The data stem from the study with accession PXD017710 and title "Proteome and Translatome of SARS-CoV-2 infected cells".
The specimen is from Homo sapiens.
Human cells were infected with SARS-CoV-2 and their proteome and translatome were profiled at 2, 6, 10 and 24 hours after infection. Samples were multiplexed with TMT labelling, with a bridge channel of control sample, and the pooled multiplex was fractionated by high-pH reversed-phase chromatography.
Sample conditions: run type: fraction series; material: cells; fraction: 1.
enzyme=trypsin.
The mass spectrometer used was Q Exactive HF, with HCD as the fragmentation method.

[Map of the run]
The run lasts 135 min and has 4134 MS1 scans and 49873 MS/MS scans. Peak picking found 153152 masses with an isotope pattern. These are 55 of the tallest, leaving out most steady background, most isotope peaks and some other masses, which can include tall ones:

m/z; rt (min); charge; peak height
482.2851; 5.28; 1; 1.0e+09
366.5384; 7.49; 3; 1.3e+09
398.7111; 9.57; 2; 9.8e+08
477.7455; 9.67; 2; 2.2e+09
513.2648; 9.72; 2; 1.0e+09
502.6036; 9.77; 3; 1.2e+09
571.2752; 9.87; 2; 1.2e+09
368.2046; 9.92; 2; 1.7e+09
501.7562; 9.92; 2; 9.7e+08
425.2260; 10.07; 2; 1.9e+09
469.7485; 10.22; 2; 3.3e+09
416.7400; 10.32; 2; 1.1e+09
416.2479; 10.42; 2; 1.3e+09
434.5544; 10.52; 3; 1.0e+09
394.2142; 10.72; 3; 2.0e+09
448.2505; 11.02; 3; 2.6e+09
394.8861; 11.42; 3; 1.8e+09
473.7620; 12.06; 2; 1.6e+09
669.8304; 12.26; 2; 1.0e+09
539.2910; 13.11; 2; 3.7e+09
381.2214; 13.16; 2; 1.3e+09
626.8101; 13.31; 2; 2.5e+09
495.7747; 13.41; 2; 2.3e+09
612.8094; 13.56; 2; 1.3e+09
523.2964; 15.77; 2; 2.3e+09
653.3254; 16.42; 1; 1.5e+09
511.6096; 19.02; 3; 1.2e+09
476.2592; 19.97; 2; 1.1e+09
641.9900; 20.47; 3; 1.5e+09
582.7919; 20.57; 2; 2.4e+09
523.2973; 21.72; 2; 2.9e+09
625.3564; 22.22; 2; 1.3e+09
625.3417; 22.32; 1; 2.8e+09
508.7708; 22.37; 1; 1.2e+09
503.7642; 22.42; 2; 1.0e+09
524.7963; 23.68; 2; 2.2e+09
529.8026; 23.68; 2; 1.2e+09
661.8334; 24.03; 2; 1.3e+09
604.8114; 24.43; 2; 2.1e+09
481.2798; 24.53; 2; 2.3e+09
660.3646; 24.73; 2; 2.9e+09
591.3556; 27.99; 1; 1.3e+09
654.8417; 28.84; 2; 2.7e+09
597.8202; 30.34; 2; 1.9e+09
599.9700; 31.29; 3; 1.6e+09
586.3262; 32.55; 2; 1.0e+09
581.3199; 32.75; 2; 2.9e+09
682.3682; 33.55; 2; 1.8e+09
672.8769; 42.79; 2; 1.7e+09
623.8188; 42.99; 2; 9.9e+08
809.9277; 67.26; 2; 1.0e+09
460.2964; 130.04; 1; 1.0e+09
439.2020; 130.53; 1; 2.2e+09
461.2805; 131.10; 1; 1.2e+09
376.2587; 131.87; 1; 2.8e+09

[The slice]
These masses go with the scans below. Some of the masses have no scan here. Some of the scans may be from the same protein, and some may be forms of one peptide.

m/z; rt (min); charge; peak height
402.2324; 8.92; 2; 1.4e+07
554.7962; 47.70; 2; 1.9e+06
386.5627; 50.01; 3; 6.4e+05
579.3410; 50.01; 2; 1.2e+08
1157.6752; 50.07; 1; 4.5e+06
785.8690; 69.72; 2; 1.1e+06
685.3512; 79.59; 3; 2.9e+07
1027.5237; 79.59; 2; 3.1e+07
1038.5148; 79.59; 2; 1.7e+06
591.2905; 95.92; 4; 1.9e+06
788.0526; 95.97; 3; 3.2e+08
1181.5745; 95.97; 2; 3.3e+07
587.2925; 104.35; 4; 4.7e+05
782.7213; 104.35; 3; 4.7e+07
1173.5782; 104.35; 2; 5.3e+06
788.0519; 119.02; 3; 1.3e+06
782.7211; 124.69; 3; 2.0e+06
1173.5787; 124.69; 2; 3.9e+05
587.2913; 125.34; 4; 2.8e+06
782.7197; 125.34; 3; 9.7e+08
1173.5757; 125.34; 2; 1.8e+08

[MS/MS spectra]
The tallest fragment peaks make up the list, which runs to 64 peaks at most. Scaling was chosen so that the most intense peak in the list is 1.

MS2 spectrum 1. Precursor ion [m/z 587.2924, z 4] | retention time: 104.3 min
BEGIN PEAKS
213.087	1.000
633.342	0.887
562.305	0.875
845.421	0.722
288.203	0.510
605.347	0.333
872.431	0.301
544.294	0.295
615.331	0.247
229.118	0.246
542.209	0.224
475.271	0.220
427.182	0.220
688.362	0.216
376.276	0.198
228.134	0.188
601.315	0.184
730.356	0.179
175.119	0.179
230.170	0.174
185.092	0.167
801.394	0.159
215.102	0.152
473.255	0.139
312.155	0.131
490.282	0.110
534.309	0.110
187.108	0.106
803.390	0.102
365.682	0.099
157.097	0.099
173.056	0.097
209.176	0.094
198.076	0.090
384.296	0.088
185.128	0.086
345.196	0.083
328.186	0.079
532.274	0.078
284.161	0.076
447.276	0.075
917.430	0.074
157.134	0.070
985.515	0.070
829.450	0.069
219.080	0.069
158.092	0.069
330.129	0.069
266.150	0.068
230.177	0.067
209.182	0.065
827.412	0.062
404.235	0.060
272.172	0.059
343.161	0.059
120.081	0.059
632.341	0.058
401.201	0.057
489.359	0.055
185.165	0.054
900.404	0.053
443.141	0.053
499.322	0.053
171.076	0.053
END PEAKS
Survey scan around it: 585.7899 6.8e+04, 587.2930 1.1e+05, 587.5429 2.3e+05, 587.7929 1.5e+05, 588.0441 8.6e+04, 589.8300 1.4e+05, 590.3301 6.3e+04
Call: (tmt)-DQQEAALVDMVNDGVEDLR (prob. 0.99)
From: Glutathione S-transferase P (GSTP1, P09211)
Peak labels:
BEGIN PEAKS
213.087	1.000 [?]
633.342	0.887 [?]
562.305	0.875 [?]
845.421	0.722 [?]
288.203	0.510 [y2+]
605.347	0.333 [?]
872.431	0.301 [b6+]
544.294	0.295 [?]
615.331	0.247 [?]
229.118	0.246 [?]
542.209	0.224 [?]
475.271	0.220 [?]
427.182	0.220 [?]
688.362	0.216 [y6+]
376.276	0.198 [?]
228.134	0.188 [?]
601.315	0.184 [b3+]
730.356	0.179 [b4+]
175.119	0.179 [y1+]
230.170	0.174 [cleaved tag]
185.092	0.167 [?]
801.394	0.159 [b5+]
215.102	0.152 [?]
473.255	0.139 [b2+]
312.155	0.131 [?]
490.282	0.110 [?]
534.309	0.110 [?]
187.108	0.106 [?]
803.390	0.102 [y7+]
365.682	0.099 [?]
157.097	0.099 [?]
173.056	0.097 [?]
209.176	0.094 [?]
198.076	0.090 [?]
384.296	0.088 [?]
185.128	0.086 [?]
345.196	0.083 [b1+]
328.186	0.079 [int(LVD)]
532.274	0.078 [y4+]
284.161	0.076 [?]
447.276	0.075 [?]
917.430	0.074 [y8+]
157.134	0.070 [?]
985.515	0.070 [b7+]
829.450	0.069 [?]
219.080	0.069 [?]
158.092	0.069 [y1-NH3+]
330.129	0.069 [?]
266.150	0.068 [?]
230.177	0.067 [?]
209.182	0.065 [?]
827.412	0.062 [?]
404.235	0.060 [?]
272.172	0.059 [?]
343.161	0.059 [?]
120.081	0.059 [?]
632.341	0.058 [?]
401.201	0.057 [?]
489.359	0.055 [?]
185.165	0.054 [?]
900.404	0.053 [y8-NH3+]
443.141	0.053 [?]
499.322	0.053 [?]
171.076	0.053 [?]
END PEAKS

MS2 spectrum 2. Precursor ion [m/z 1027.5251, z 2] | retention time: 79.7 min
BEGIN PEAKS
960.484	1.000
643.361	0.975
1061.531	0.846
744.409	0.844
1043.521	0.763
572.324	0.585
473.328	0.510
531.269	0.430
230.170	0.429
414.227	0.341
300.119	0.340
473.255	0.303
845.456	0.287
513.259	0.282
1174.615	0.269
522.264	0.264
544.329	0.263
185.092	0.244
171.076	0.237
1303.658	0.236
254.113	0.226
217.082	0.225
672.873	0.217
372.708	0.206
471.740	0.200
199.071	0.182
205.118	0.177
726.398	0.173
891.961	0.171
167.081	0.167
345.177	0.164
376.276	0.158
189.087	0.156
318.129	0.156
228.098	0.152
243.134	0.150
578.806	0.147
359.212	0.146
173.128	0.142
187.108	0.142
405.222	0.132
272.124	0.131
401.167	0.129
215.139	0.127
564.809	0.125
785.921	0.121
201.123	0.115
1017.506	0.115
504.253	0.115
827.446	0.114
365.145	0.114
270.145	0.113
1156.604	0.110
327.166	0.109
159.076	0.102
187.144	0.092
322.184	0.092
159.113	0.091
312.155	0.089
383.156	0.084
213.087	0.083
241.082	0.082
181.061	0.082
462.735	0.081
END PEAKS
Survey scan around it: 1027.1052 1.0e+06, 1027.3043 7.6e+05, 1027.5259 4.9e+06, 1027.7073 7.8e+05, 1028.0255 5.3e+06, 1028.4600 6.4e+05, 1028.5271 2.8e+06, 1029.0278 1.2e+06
Call: (tmt)-ENVATTDTLESTTVGTSV (prob. 0.99)
From: Lysine--tRNA ligase (KARS1, Q15046)
Peak labels:
BEGIN PEAKS
960.484	1.000 [b7+]
643.361	0.975 [b4+]
1061.531	0.846 [b8+]
744.409	0.844 [b5+]
1043.521	0.763 [b8-H2O+]
572.324	0.585 [b3+]
473.328	0.510 [?]
531.269	0.430 [?]
230.170	0.429 [cleaved tag]
414.227	0.341 [?]
300.119	0.340 [int(TTD-H2O)]
473.255	0.303 [b2+]
845.456	0.287 [b6+]
513.259	0.282 [?]
1174.615	0.269 [b9+]
522.264	0.264 [?]
544.329	0.263 [a3+]
185.092	0.244 [?]
171.076	0.237 [int(ST-H2O)]
1303.658	0.236 [b10+]
254.113	0.226 [?]
217.082	0.225 [int(TD)]
672.873	0.217 [?]
372.708	0.206 [?]
471.740	0.200 [?]
199.071	0.182 [int(TD-H2O)]
205.118	0.177 [y2+]
726.398	0.173 [b5-H2O+]
891.961	0.171 [?]
167.081	0.167 [?]
345.177	0.164 [y4-H2O+]
376.276	0.158 [?]
189.087	0.156 [int(ST)]
318.129	0.156 [int(TTD)]
228.098	0.152 [?]
243.134	0.150 [int(LE)]
578.806	0.147 [?]
359.212	0.146 [b1+]
173.128	0.142 [int(TV-CO)]
187.108	0.142 [y2-H2O+]
405.222	0.132 [?]
272.124	0.131 [?]
401.167	0.129 [?]
215.139	0.127 [int(TL)]
564.809	0.125 [?]
785.921	0.121 [?]
201.123	0.115 [int(TV)]
1017.506	0.115 [?]
504.253	0.115 [?]
827.446	0.114 [b6-H2O+]
365.145	0.114 [?]
270.145	0.113 [?]
1156.604	0.110 [b9-H2O+]
327.166	0.109 [?]
159.076	0.102 [int(GT)]
187.144	0.092 [int(TL-CO)]
322.184	0.092 [?]
159.113	0.091 [?]
312.155	0.089 [?]
383.156	0.084 [?]
213.087	0.083 [?]
241.082	0.082 [?]
181.061	0.082 [?]
462.735	0.081 [?]
END PEAKS

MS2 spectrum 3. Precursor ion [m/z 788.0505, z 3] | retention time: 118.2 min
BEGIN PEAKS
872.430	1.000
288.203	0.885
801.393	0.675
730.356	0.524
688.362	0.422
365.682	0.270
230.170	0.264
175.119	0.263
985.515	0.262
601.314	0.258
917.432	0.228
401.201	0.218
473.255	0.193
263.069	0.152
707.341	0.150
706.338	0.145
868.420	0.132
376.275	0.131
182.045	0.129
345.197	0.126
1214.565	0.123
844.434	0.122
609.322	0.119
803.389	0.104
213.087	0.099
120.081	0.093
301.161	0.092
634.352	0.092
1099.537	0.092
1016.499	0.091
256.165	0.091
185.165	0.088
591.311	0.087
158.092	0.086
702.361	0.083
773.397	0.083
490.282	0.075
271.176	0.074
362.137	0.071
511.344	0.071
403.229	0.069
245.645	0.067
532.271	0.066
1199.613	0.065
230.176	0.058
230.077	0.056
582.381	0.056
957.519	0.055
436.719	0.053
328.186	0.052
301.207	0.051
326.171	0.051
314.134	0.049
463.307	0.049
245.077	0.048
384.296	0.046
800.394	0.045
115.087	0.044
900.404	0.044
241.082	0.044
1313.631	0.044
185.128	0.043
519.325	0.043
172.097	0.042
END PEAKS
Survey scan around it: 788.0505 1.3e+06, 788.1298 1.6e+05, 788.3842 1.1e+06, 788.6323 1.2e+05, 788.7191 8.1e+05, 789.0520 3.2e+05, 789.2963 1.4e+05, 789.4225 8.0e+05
Against scan 1, the neutral mass is about 15.99 Da heavier. The peaks in common include scan 1's b6+, b7+, y1+, y2+, y4+, y6+, y7+ and y8+.
Call: (tmt)-DQQEAALVDM(ox)VNDGVEDLR (prob. 0.99)
From: Glutathione S-transferase P (GSTP1, P09211)
Peak labels:
BEGIN PEAKS
872.430	1.000 [b6+]
288.203	0.885 [y2+]
801.393	0.675 [b5+]
730.356	0.524 [b4+]
688.362	0.422 [y6+]
365.682	0.270 [?]
230.170	0.264 [cleaved tag]
175.119	0.263 [y1+]
985.515	0.262 [b7+]
601.314	0.258 [b3+]
917.432	0.228 [y8+]
401.201	0.218 [?]
473.255	0.193 [b2+]
263.069	0.152 [int(DM(ox))]
707.341	0.150 [?]
706.338	0.145 [?]
868.420	0.132 [?]
376.275	0.131 [?]
182.045	0.129 [?]
345.197	0.126 [b1+]
1214.565	0.123 [y11-CH4SO+]
844.434	0.122 [a6+]
609.322	0.119 [?]
803.389	0.104 [y7+]
213.087	0.099 [?]
120.081	0.093 [?]
301.161	0.092 [?]
634.352	0.092 [?]
1099.537	0.092 [y10-CH4SO+]
1016.499	0.091 [y9+]
256.165	0.091 [int(AAL)]
185.165	0.088 [?]
591.311	0.087 [?]
158.092	0.086 [y1-NH3+]
702.361	0.083 [a4+]
773.397	0.083 [a5+]
490.282	0.075 [?]
271.176	0.074 [y2-NH3+]
362.137	0.071 [int(VDM(ox))]
511.344	0.071 [?]
403.229	0.069 [y3+]
245.645	0.067 [?]
532.271	0.066 [y4+]
1199.613	0.065 [b9+]
230.176	0.058 [?]
230.077	0.056 [int(ND)]
582.381	0.056 [?]
957.519	0.055 [a7+]
436.719	0.053 [?]
328.186	0.052 [int(LVD)]
301.207	0.051 [?]
326.171	0.051 [?]
314.134	0.049 [?]
463.307	0.049 [?]
245.077	0.048 [int(ED)]
384.296	0.046 [?]
800.394	0.045 [?]
115.087	0.044 [?]
900.404	0.044 [y8-NH3+]
241.082	0.044 [?]
1313.631	0.044 [y12-CH4SO+]
185.128	0.043 [int(AL)]
519.325	0.043 [?]
172.097	0.042 [?]
END PEAKS

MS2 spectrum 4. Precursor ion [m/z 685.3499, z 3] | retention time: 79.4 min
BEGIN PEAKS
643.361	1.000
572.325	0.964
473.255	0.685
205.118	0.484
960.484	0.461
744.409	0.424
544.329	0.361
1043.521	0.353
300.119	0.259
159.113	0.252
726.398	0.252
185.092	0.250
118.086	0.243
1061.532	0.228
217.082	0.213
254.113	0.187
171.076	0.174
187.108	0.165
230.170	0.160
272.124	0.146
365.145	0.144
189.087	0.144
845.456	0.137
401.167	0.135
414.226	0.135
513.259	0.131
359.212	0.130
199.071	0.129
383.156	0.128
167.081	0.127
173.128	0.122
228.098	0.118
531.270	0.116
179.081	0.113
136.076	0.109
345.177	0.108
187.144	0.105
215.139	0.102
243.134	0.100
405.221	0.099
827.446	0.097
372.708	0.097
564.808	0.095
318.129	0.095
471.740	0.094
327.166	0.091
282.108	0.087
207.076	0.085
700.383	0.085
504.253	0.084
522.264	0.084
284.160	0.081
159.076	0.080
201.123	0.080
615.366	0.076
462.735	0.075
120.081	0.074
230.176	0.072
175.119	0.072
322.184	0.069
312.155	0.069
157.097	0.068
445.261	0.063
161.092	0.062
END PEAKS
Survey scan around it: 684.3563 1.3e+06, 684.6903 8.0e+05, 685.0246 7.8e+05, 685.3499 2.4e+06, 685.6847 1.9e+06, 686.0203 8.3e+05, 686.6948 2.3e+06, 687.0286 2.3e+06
The same neutral mass as scan 2, in a different charge state and at about the same time. Recurring here: scan 2's b2+, b3+, b4+, b5+, b6+, b7+, b8+ and y2+.
Call: (tmt)-ENVATTDTLESTTVGTSV (prob. 0.99)
From: Lysine--tRNA ligase (KARS1, Q15046)
Peak labels:
BEGIN PEAKS
643.361	1.000 [b4+]
572.325	0.964 [b3+]
473.255	0.685 [b2+]
205.118	0.484 [y2+]
960.484	0.461 [b7+]
744.409	0.424 [b5+]
544.329	0.361 [a3+]
1043.521	0.353 [b8-H2O+]
300.119	0.259 [int(TTD-H2O)]
159.113	0.252 [?]
726.398	0.252 [b5-H2O+]
185.092	0.250 [?]
118.086	0.243 [y1+]
1061.532	0.228 [b8+]
217.082	0.213 [int(TD)]
254.113	0.187 [?]
171.076	0.174 [int(ST-H2O)]
187.108	0.165 [y2-H2O+]
230.170	0.160 [cleaved tag]
272.124	0.146 [?]
365.145	0.144 [?]
189.087	0.144 [int(ST)]
845.456	0.137 [b6+]
401.167	0.135 [?]
414.226	0.135 [?]
513.259	0.131 [?]
359.212	0.130 [b1+]
199.071	0.129 [int(TD-H2O)]
383.156	0.128 [?]
167.081	0.127 [?]
173.128	0.122 [int(TV-CO)]
228.098	0.118 [?]
531.270	0.116 [?]
179.081	0.113 [?]
136.076	0.109 [?]
345.177	0.108 [y4-H2O+]
187.144	0.105 [int(TL-CO)]
215.139	0.102 [int(TL)]
243.134	0.100 [int(LE)]
405.221	0.099 [?]
827.446	0.097 [b6-H2O+]
372.708	0.097 [?]
564.808	0.095 [?]
318.129	0.095 [int(TTD)]
471.740	0.094 [?]
327.166	0.091 [?]
282.108	0.087 [?]
207.076	0.085 [?]
700.383	0.085 [?]
504.253	0.084 [?]
522.264	0.084 [?]
284.160	0.081 [?]
159.076	0.080 [int(GT)]
201.123	0.080 [int(TV)]
615.366	0.076 [a4+]
462.735	0.075 [?]
120.081	0.074 [?]
230.176	0.072 [?]
175.119	0.072 [?]
322.184	0.069 [?]
312.155	0.069 [?]
157.097	0.068 [int(VG)]
445.261	0.063 [a2+]
161.092	0.062 [int(ST-CO)]
END PEAKS

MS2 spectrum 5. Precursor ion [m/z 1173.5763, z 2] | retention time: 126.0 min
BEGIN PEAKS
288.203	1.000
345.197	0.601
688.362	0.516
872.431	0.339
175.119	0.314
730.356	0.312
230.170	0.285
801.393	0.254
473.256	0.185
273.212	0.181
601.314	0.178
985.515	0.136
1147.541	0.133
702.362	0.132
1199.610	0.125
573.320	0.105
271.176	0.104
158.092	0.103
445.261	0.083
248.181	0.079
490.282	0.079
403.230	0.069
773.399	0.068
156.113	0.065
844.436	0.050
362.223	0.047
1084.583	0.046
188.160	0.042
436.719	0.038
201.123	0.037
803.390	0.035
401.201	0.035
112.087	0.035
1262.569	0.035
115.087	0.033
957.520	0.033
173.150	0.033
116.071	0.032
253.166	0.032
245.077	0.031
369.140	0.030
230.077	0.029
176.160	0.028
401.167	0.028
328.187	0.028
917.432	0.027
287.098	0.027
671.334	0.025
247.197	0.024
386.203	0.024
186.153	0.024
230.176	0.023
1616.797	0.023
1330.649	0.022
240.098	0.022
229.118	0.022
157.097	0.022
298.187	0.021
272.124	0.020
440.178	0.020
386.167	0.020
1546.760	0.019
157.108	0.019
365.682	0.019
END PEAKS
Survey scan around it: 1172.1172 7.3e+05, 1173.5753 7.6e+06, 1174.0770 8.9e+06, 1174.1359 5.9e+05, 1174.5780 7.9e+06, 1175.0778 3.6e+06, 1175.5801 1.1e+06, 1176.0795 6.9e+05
Same neutral mass as scan 1, at another charge, but 22 min later. Shared peaks include that scan's b5+, b6+, b7+, y1+, y2+, y6+, y7+ and y8+.
Call: (tmt)-DQQEAALVDMVNDGVEDLR (prob. 0.99)
From: Glutathione S-transferase P (GSTP1, P09211)
Peak labels:
BEGIN PEAKS
288.203	1.000 [y2+]
345.197	0.601 [b1+]
688.362	0.516 [y6+]
872.431	0.339 [b6+]
175.119	0.314 [y1+]
730.356	0.312 [b4+]
230.170	0.285 [cleaved tag]
801.393	0.254 [b5+]
473.256	0.185 [b2+]
273.212	0.181 [?]
601.314	0.178 [b3+]
985.515	0.136 [b7+]
1147.541	0.133 [y10+]
702.362	0.132 [a4+]
1199.610	0.125 [b9+]
573.320	0.105 [a3+]
271.176	0.104 [y2-NH3+]
158.092	0.103 [y1-NH3+]
445.261	0.083 [a2+]
248.181	0.079 [?]
490.282	0.079 [?]
403.230	0.069 [y3+]
773.399	0.068 [a5+]
156.113	0.065 [?]
844.436	0.050 [a6+]
362.223	0.047 [?]
1084.583	0.046 [b8+]
188.160	0.042 [?]
436.719	0.038 [?]
201.123	0.037 [int(VE-CO)]
803.390	0.035 [y7+]
401.201	0.035 [?]
112.087	0.035 [imm. R-NH3]
1262.569	0.035 [y11+]
115.087	0.033 [?]
957.520	0.033 [a7+]
173.150	0.033 [?]
116.071	0.032 [?]
253.166	0.032 [?]
245.077	0.031 [int(ED)]
369.140	0.030 [?]
230.077	0.029 [int(ND)]
176.160	0.028 [?]
401.167	0.028 [int(DGVE)]
328.187	0.028 [int(LVD)]
917.432	0.027 [y8+]
287.098	0.027 [int(NDG)]
671.334	0.025 [y6-NH3+]
247.197	0.024 [?]
386.203	0.024 [y3-NH3+]
186.153	0.024 [?]
230.176	0.023 [?]
1616.797	0.023 [y15+]
1330.649	0.022 [b10+]
240.098	0.022 [?]
229.118	0.022 [int(VE)]
157.097	0.022 [int(GV)]
298.187	0.021 [?]
272.124	0.020 [int(EAA)]
440.178	0.020 [?]
386.167	0.020 [int(QQE)]
1546.760	0.019 [?]
157.108	0.019 [y1-H2O+]
365.682	0.019 [?]
END PEAKS

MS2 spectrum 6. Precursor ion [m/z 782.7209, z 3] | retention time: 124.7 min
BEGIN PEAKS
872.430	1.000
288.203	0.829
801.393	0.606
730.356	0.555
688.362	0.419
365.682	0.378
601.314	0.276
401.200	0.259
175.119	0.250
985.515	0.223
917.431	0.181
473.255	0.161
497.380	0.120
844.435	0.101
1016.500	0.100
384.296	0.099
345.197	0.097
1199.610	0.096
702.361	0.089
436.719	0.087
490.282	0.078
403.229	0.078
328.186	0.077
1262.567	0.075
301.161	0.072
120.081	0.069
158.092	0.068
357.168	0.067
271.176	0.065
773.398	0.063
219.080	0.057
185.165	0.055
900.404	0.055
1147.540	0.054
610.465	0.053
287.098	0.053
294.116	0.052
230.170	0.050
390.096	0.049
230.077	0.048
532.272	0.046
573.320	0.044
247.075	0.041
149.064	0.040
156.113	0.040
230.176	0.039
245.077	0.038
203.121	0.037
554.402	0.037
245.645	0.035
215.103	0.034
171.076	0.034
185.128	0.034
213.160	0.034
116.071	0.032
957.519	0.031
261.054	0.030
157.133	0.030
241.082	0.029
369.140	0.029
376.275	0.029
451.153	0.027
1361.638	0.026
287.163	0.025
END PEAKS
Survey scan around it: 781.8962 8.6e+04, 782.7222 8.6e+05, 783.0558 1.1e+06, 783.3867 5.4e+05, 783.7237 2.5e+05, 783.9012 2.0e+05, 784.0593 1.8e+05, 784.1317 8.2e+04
Same neutral mass as scan 1, in a different charge state, but 20 min later. Recurring here: scan 1's b5+, b6+, b7+, y1+, y2+, y4+, y6+ and y8+.
Call: (tmt)-DQQEAALVDMVNDGVEDLR (prob. 0.99)
From: Glutathione S-transferase P (GSTP1, P09211)
Peak labels:
BEGIN PEAKS
872.430	1.000 [b6+]
288.203	0.829 [y2+]
801.393	0.606 [b5+]
730.356	0.555 [b4+]
688.362	0.419 [y6+]
365.682	0.378 [?]
601.314	0.276 [b3+]
401.200	0.259 [?]
175.119	0.250 [y1+]
985.515	0.223 [b7+]
917.431	0.181 [y8+]
473.255	0.161 [b2+]
497.380	0.120 [?]
844.435	0.101 [a6+]
1016.500	0.100 [y9+]
384.296	0.099 [?]
345.197	0.097 [b1+]
1199.610	0.096 [b9+]
702.361	0.089 [a4+]
436.719	0.087 [?]
490.282	0.078 [?]
403.229	0.078 [y3+]
328.186	0.077 [int(LVD)]
1262.567	0.075 [y11+]
301.161	0.072 [?]
120.081	0.069 [?]
158.092	0.068 [y1-NH3+]
357.168	0.067 [?]
271.176	0.065 [y2-NH3+]
773.398	0.063 [a5+]
219.080	0.057 [int(DM-CO)]
185.165	0.055 [int(LV-CO)]
900.404	0.055 [y8-NH3+]
1147.540	0.054 [y10+]
610.465	0.053 [?]
287.098	0.053 [int(NDG)]
294.116	0.052 [?]
230.170	0.050 [cleaved tag]
390.096	0.049 [?]
230.077	0.048 [int(ND)]
532.272	0.046 [y4+]
573.320	0.044 [a3+]
247.075	0.041 [int(DM)]
149.064	0.040 [?]
156.113	0.040 [?]
230.176	0.039 [?]
245.077	0.038 [int(ED)]
203.121	0.037 [?]
554.402	0.037 [?]
245.645	0.035 [?]
215.103	0.034 [int(VD)]
171.076	0.034 [?]
185.128	0.034 [int(AL)]
213.160	0.034 [int(LV)]
116.071	0.032 [?]
957.519	0.031 [a7+]
261.054	0.030 [?]
157.133	0.030 [int(AL-CO)]
241.082	0.029 [?]
369.140	0.029 [?]
376.275	0.029 [?]
451.153	0.027 [?]
1361.638	0.026 [y12+]
287.163	0.025 [?]
END PEAKS

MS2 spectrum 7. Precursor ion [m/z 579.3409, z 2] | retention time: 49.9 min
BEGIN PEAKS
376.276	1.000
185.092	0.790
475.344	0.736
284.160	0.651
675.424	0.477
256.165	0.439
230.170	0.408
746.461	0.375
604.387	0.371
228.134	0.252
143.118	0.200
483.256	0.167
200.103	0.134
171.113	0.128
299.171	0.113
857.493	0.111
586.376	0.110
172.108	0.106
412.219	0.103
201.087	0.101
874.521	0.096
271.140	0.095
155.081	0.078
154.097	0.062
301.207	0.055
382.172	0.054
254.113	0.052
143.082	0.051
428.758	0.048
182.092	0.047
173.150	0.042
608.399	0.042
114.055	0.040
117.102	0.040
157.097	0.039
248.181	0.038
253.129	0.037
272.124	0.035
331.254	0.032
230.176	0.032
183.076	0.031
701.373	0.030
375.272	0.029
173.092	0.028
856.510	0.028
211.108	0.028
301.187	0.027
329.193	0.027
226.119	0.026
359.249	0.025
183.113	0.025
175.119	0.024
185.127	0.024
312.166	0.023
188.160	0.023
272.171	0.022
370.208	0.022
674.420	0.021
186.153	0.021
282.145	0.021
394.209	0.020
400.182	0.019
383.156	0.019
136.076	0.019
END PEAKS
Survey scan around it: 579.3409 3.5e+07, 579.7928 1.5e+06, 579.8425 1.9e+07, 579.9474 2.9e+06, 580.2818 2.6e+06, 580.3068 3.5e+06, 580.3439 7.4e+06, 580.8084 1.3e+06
Call: (ac)-AAVQAAEVK(tmt) (prob. 0.99)
From: Lysine--tRNA ligase (KARS1, Q15046)
Peak labels:
BEGIN PEAKS
376.276	1.000 [y1+]
185.092	0.790 [b2+]
475.344	0.736 [y2+]
284.160	0.651 [b3+]
675.424	0.477 [y4+]
256.165	0.439 [a3+]
230.170	0.408 [cleaved tag]
746.461	0.375 [y5+]
604.387	0.371 [y3+]
228.134	0.252 [int(VQ)]
143.118	0.200 [int(AV-CO)]
483.256	0.167 [b5+]
200.103	0.134 [int(QA)]
171.113	0.128 [int(AV)]
299.171	0.113 [int(AVQ)]
857.493	0.111 [y6-NH3+]
586.376	0.110 [y3-H2O+]
172.108	0.106 [int(QA-CO)]
412.219	0.103 [b4+]
201.087	0.101 [int(AE)]
874.521	0.096 [y6+]
271.140	0.095 [int(QAA)]
155.081	0.078 [?]
154.097	0.062 [?]
301.207	0.055 [?]
382.172	0.054 [?]
254.113	0.052 [int(AAE-H2O)]
143.082	0.051 [int(AA)]
428.758	0.048 [y6-H2O++]
182.092	0.047 [?]
173.150	0.042 [?]
608.399	0.042 [?]
114.055	0.040 [b1+]
117.102	0.040 [?]
157.097	0.039 [a2+]
248.181	0.038 [?]
253.129	0.037 [?]
272.124	0.035 [int(AAE)]
331.254	0.032 [?]
230.176	0.032 [?]
183.076	0.031 [int(AE-H2O)]
701.373	0.030 [?]
375.272	0.029 [?]
173.092	0.028 [int(AE-CO)]
856.510	0.028 [y6-H2O+]
211.108	0.028 [?]
301.187	0.027 [?]
329.193	0.027 [?]
226.119	0.026 [?]
359.249	0.025 [y1-NH3+]
183.113	0.025 [?]
175.119	0.024 [?]
185.127	0.024 [?]
312.166	0.023 [?]
188.160	0.023 [?]
272.171	0.022 [?]
370.208	0.022 [int(AVQA)]
674.420	0.021 [?]
186.153	0.021 [?]
282.145	0.021 [?]
394.209	0.020 [b4-H2O+]
400.182	0.019 [int(QAAE)]
383.156	0.019 [?]
136.076	0.019 [?]
END PEAKS

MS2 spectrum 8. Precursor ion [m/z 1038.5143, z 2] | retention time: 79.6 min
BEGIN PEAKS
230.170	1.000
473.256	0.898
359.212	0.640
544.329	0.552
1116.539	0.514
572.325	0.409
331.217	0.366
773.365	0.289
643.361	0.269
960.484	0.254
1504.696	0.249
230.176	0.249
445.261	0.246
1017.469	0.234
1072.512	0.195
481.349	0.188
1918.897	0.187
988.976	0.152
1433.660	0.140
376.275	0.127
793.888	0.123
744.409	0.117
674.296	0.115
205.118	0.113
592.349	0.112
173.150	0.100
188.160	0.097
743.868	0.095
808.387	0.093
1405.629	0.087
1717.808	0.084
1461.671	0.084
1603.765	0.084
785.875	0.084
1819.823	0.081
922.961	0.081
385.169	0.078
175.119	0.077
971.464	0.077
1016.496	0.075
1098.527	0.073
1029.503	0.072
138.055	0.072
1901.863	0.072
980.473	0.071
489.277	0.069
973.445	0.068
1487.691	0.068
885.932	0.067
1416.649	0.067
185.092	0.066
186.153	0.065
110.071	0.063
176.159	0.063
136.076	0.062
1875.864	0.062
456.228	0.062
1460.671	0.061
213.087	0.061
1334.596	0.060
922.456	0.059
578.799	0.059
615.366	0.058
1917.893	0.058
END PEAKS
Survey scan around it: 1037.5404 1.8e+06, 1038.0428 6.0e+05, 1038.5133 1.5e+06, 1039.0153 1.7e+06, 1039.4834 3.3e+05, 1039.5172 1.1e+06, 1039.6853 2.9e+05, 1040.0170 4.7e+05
Call: unassigned

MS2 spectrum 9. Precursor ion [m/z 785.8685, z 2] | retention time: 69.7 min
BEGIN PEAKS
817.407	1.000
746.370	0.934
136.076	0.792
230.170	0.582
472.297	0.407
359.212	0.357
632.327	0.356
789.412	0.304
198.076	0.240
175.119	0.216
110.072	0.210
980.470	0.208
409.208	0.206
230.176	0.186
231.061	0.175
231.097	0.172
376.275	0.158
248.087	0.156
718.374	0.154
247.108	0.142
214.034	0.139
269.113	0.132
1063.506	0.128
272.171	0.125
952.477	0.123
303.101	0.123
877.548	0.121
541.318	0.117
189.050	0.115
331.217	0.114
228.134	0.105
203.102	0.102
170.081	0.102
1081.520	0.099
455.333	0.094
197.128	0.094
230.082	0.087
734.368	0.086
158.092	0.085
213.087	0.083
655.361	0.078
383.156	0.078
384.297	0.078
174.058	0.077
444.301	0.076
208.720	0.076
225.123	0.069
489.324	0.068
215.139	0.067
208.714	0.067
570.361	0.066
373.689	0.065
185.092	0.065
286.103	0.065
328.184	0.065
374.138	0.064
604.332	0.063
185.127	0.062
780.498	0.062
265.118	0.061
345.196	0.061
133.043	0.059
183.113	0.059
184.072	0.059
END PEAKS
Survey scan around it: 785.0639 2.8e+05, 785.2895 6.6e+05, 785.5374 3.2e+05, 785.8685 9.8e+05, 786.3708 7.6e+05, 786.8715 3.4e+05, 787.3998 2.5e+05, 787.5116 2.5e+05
Call: (tmt)-EIC(cam)NAYTELND (prob. 0.99)
From: Lysine--tRNA ligase (KARS1, Q15046)
Peak labels:
BEGIN PEAKS
817.407	1.000 [b5+]
746.370	0.934 [b4+]
136.076	0.792 [imm. Y]
230.170	0.582 [cleaved tag]
472.297	0.407 [b2+]
359.212	0.357 [b1+]
632.327	0.356 [b3+]
789.412	0.304 [a5+]
198.076	0.240 [?]
175.119	0.216 [?]
110.072	0.210 [?]
980.470	0.208 [b6+]
409.208	0.206 [?]
230.176	0.186 [?]
231.061	0.175 [y2-NH3+]
231.097	0.172 [int(TE)]
376.275	0.158 [?]
248.087	0.156 [y2+]
718.374	0.154 [a4+]
247.108	0.142 [int(YT-H2O)]
214.034	0.139 [?]
269.113	0.132 [?]
1063.506	0.128 [b7-H2O+]
272.171	0.125 [?]
952.477	0.123 [a6+]
303.101	0.123 [?]
877.548	0.121 [?]
541.318	0.117 [?]
189.050	0.115 [?]
331.217	0.114 [a1+]
228.134	0.105 [int(LN)]
203.102	0.102 [int(TE-CO)]
170.081	0.102 [?]
1081.520	0.099 [b7+]
455.333	0.094 [?]
197.128	0.094 [?]
230.082	0.087 [?]
734.368	0.086 [?]
158.092	0.085 [?]
213.087	0.083 [int(TE-H2O)]
655.361	0.078 [?]
383.156	0.078 [?]
384.297	0.078 [?]
174.058	0.077 [?]
444.301	0.076 [a2+]
208.720	0.076 [?]
225.123	0.069 [?]
489.324	0.068 [?]
215.139	0.067 [?]
208.714	0.067 [?]
570.361	0.066 [?]
373.689	0.065 [?]
185.092	0.065 [?]
286.103	0.065 [?]
328.184	0.065 [?]
374.138	0.064 [?]
604.332	0.063 [a3+]
185.127	0.062 [?]
780.498	0.062 [?]
265.118	0.061 [int(YT)]
345.196	0.061 [?]
133.043	0.059 [imm. C(cam)]
183.113	0.059 [?]
184.072	0.059 [?]
END PEAKS

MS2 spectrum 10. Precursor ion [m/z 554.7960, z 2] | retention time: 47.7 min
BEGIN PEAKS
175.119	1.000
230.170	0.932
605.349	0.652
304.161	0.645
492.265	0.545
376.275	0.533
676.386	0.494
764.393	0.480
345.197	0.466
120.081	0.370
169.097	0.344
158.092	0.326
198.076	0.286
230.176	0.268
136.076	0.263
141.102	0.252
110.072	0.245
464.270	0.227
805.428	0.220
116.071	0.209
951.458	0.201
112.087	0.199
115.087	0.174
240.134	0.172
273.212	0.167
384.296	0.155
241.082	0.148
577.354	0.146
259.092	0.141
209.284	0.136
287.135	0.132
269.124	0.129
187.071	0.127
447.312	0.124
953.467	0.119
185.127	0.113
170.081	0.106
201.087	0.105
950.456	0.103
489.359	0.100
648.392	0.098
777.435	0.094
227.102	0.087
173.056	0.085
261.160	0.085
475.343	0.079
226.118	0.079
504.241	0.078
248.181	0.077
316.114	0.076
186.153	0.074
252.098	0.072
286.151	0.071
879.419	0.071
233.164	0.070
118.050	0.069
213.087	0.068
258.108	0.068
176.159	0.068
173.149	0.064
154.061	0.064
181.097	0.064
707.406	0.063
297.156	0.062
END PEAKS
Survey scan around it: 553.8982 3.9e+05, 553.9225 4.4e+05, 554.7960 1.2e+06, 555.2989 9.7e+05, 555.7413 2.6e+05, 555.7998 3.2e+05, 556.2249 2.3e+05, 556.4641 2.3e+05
Call: (tmt)-DFLAEER (prob. 0.99)
From: Phosphatidate phosphatase LPIN3 (LPIN3, Q9BQK8)
Peak labels:
BEGIN PEAKS
175.119	1.000 [y1+]
230.170	0.932 [cleaved tag]
605.349	0.652 [b3+]
304.161	0.645 [y2+]
492.265	0.545 [b2+]
376.275	0.533 [?]
676.386	0.494 [b4+]
764.393	0.480 [y6+]
345.197	0.466 [b1+]
120.081	0.370 [imm. F]
169.097	0.344 [?]
158.092	0.326 [y1-NH3+]
198.076	0.286 [?]
230.176	0.268 [?]
136.076	0.263 [?]
141.102	0.252 [?]
110.072	0.245 [?]
464.270	0.227 [a2+]
805.428	0.220 [b5+]
116.071	0.209 [?]
951.458	0.201 [?]
112.087	0.199 [imm. R-NH3]
115.087	0.174 [?]
240.134	0.172 [?]
273.212	0.167 [?]
384.296	0.155 [?]
241.082	0.148 [int(EE-H2O)]
577.354	0.146 [a3+]
259.092	0.141 [int(EE)]
209.284	0.136 [?]
287.135	0.132 [y2-NH3+]
269.124	0.129 [?]
187.071	0.127 [?]
447.312	0.124 [?]
953.467	0.119 [?]
185.127	0.113 [int(LA)]
170.081	0.106 [?]
201.087	0.105 [int(AE)]
950.456	0.103 [?]
489.359	0.100 [?]
648.392	0.098 [a4+]
777.435	0.094 [a5+]
227.102	0.087 [?]
173.056	0.085 [?]
261.160	0.085 [int(FL)]
475.343	0.079 [?]
226.118	0.079 [?]
504.241	0.078 [y4+]
248.181	0.077 [?]
316.114	0.076 [?]
186.153	0.074 [?]
252.098	0.072 [?]
286.151	0.071 [y2-H2O+]
879.419	0.071 [?]
233.164	0.070 [int(FL-CO)]
118.050	0.069 [?]
213.087	0.068 [?]
258.108	0.068 [?]
176.159	0.068 [?]
173.149	0.064 [?]
154.061	0.064 [?]
181.097	0.064 [?]
707.406	0.063 [?]
297.156	0.062 [?]
END PEAKS

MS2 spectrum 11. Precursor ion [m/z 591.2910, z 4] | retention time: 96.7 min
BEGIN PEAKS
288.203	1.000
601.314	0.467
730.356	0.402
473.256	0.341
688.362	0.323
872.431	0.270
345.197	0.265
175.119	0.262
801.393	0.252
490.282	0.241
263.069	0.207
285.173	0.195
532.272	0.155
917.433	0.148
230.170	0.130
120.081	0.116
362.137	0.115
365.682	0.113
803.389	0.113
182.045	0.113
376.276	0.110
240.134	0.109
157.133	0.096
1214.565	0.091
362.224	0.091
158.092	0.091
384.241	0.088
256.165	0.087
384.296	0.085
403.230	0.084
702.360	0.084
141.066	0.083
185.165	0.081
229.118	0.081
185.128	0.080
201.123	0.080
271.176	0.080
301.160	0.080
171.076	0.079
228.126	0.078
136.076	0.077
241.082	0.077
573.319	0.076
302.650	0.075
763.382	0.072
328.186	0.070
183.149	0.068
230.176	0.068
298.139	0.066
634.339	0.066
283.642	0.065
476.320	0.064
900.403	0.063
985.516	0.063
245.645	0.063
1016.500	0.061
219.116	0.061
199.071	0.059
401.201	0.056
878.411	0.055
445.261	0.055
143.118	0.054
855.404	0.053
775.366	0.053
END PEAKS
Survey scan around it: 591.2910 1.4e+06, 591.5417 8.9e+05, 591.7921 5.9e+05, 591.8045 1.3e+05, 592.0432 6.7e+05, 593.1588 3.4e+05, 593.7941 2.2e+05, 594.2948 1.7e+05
Same neutral mass as scan 3, at another charge, but 22 min earlier. Recurring here: that scan's y1+, y2+, y3+, y4+, y6+, y7+, y8+ and y9+.
Call: (tmt)-DQQEAALVDM(ox)VNDGVEDLR (prob. 0.99)
From: Glutathione S-transferase P (GSTP1, P09211)
Peak labels:
BEGIN PEAKS
288.203	1.000 [y2+]
601.314	0.467 [b3+]
730.356	0.402 [b4+]
473.256	0.341 [b2+]
688.362	0.323 [y6+]
872.431	0.270 [b6+]
345.197	0.265 [b1+]
175.119	0.262 [y1+]
801.393	0.252 [b5+]
490.282	0.241 [?]
263.069	0.207 [int(DM(ox))]
285.173	0.195 [?]
532.272	0.155 [y4+]
917.433	0.148 [y8+]
230.170	0.130 [cleaved tag]
120.081	0.116 [?]
362.137	0.115 [int(VDM(ox))]
365.682	0.113 [?]
803.389	0.113 [y7+]
182.045	0.113 [?]
376.276	0.110 [?]
240.134	0.109 [?]
157.133	0.096 [int(AL-CO)]
1214.565	0.091 [y11-CH4SO+]
362.224	0.091 [?]
158.092	0.091 [y1-NH3+]
384.241	0.088 [?]
256.165	0.087 [int(AAL)]
384.296	0.085 [?]
403.230	0.084 [y3+]
702.360	0.084 [a4+]
141.066	0.083 [?]
185.165	0.081 [?]
229.118	0.081 [int(VE)]
185.128	0.080 [int(AL)]
201.123	0.080 [int(VE-CO)]
271.176	0.080 [y2-NH3+]
301.160	0.080 [?]
171.076	0.079 [?]
228.126	0.078 [?]
136.076	0.077 [?]
241.082	0.077 [?]
573.319	0.076 [a3+]
302.650	0.075 [?]
763.382	0.072 [?]
328.186	0.070 [int(LVD)]
183.149	0.068 [?]
230.176	0.068 [?]
298.139	0.066 [?]
634.339	0.066 [?]
283.642	0.065 [?]
476.320	0.064 [?]
900.403	0.063 [y8-NH3+]
985.516	0.063 [b7+]
245.645	0.063 [?]
1016.500	0.061 [y9+]
219.116	0.061 [?]
199.071	0.059 [?]
401.201	0.056 [?]
878.411	0.055 [?]
445.261	0.055 [a2+]
143.118	0.054 [?]
855.404	0.053 [b6-NH3+]
775.366	0.053 [?]
END PEAKS

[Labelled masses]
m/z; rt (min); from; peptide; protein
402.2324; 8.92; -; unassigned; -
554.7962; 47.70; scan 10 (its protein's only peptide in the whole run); (tmt)-DFLAEER; LPIN3 (rests on one peptide)
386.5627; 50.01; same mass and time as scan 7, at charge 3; (ac)-AAVQAAEVK(tmt); KARS1
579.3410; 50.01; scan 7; (ac)-AAVQAAEVK(tmt); KARS1
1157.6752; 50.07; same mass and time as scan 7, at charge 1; (ac)-AAVQAAEVK(tmt); KARS1
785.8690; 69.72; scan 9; (tmt)-EIC(cam)NAYTELND; KARS1
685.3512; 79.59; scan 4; (tmt)-ENVATTDTLESTTVGTSV; KARS1
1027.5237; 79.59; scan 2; (tmt)-ENVATTDTLESTTVGTSV; KARS1
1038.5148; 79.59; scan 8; unassigned; -
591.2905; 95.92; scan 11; (tmt)-DQQEAALVDM(ox)VNDGVEDLR; GSTP1
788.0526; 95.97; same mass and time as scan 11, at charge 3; (tmt)-DQQEAALVDM(ox)VNDGVEDLR; GSTP1
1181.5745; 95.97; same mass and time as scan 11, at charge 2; (tmt)-DQQEAALVDM(ox)VNDGVEDLR; GSTP1
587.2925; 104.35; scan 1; (tmt)-DQQEAALVDMVNDGVEDLR; GSTP1
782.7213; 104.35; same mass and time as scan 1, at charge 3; (tmt)-DQQEAALVDMVNDGVEDLR; GSTP1
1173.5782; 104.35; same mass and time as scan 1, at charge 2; (tmt)-DQQEAALVDMVNDGVEDLR; GSTP1
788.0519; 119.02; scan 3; (tmt)-DQQEAALVDM(ox)VNDGVEDLR; GSTP1
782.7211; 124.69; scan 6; (tmt)-DQQEAALVDMVNDGVEDLR; GSTP1
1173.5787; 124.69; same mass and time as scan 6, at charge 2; (tmt)-DQQEAALVDMVNDGVEDLR; GSTP1
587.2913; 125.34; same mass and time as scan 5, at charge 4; (tmt)-DQQEAALVDMVNDGVEDLR; GSTP1
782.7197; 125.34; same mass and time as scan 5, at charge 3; (tmt)-DQQEAALVDMVNDGVEDLR; GSTP1
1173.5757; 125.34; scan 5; (tmt)-DQQEAALVDMVNDGVEDLR; GSTP1

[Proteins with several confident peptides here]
- Scans 2, 4, 7 and 9: 3 peptides of Lysine--tRNA ligase (KARS1, Q15046). These scans cover residues 2-10, 494-504 and 580-597 of its 597 residues.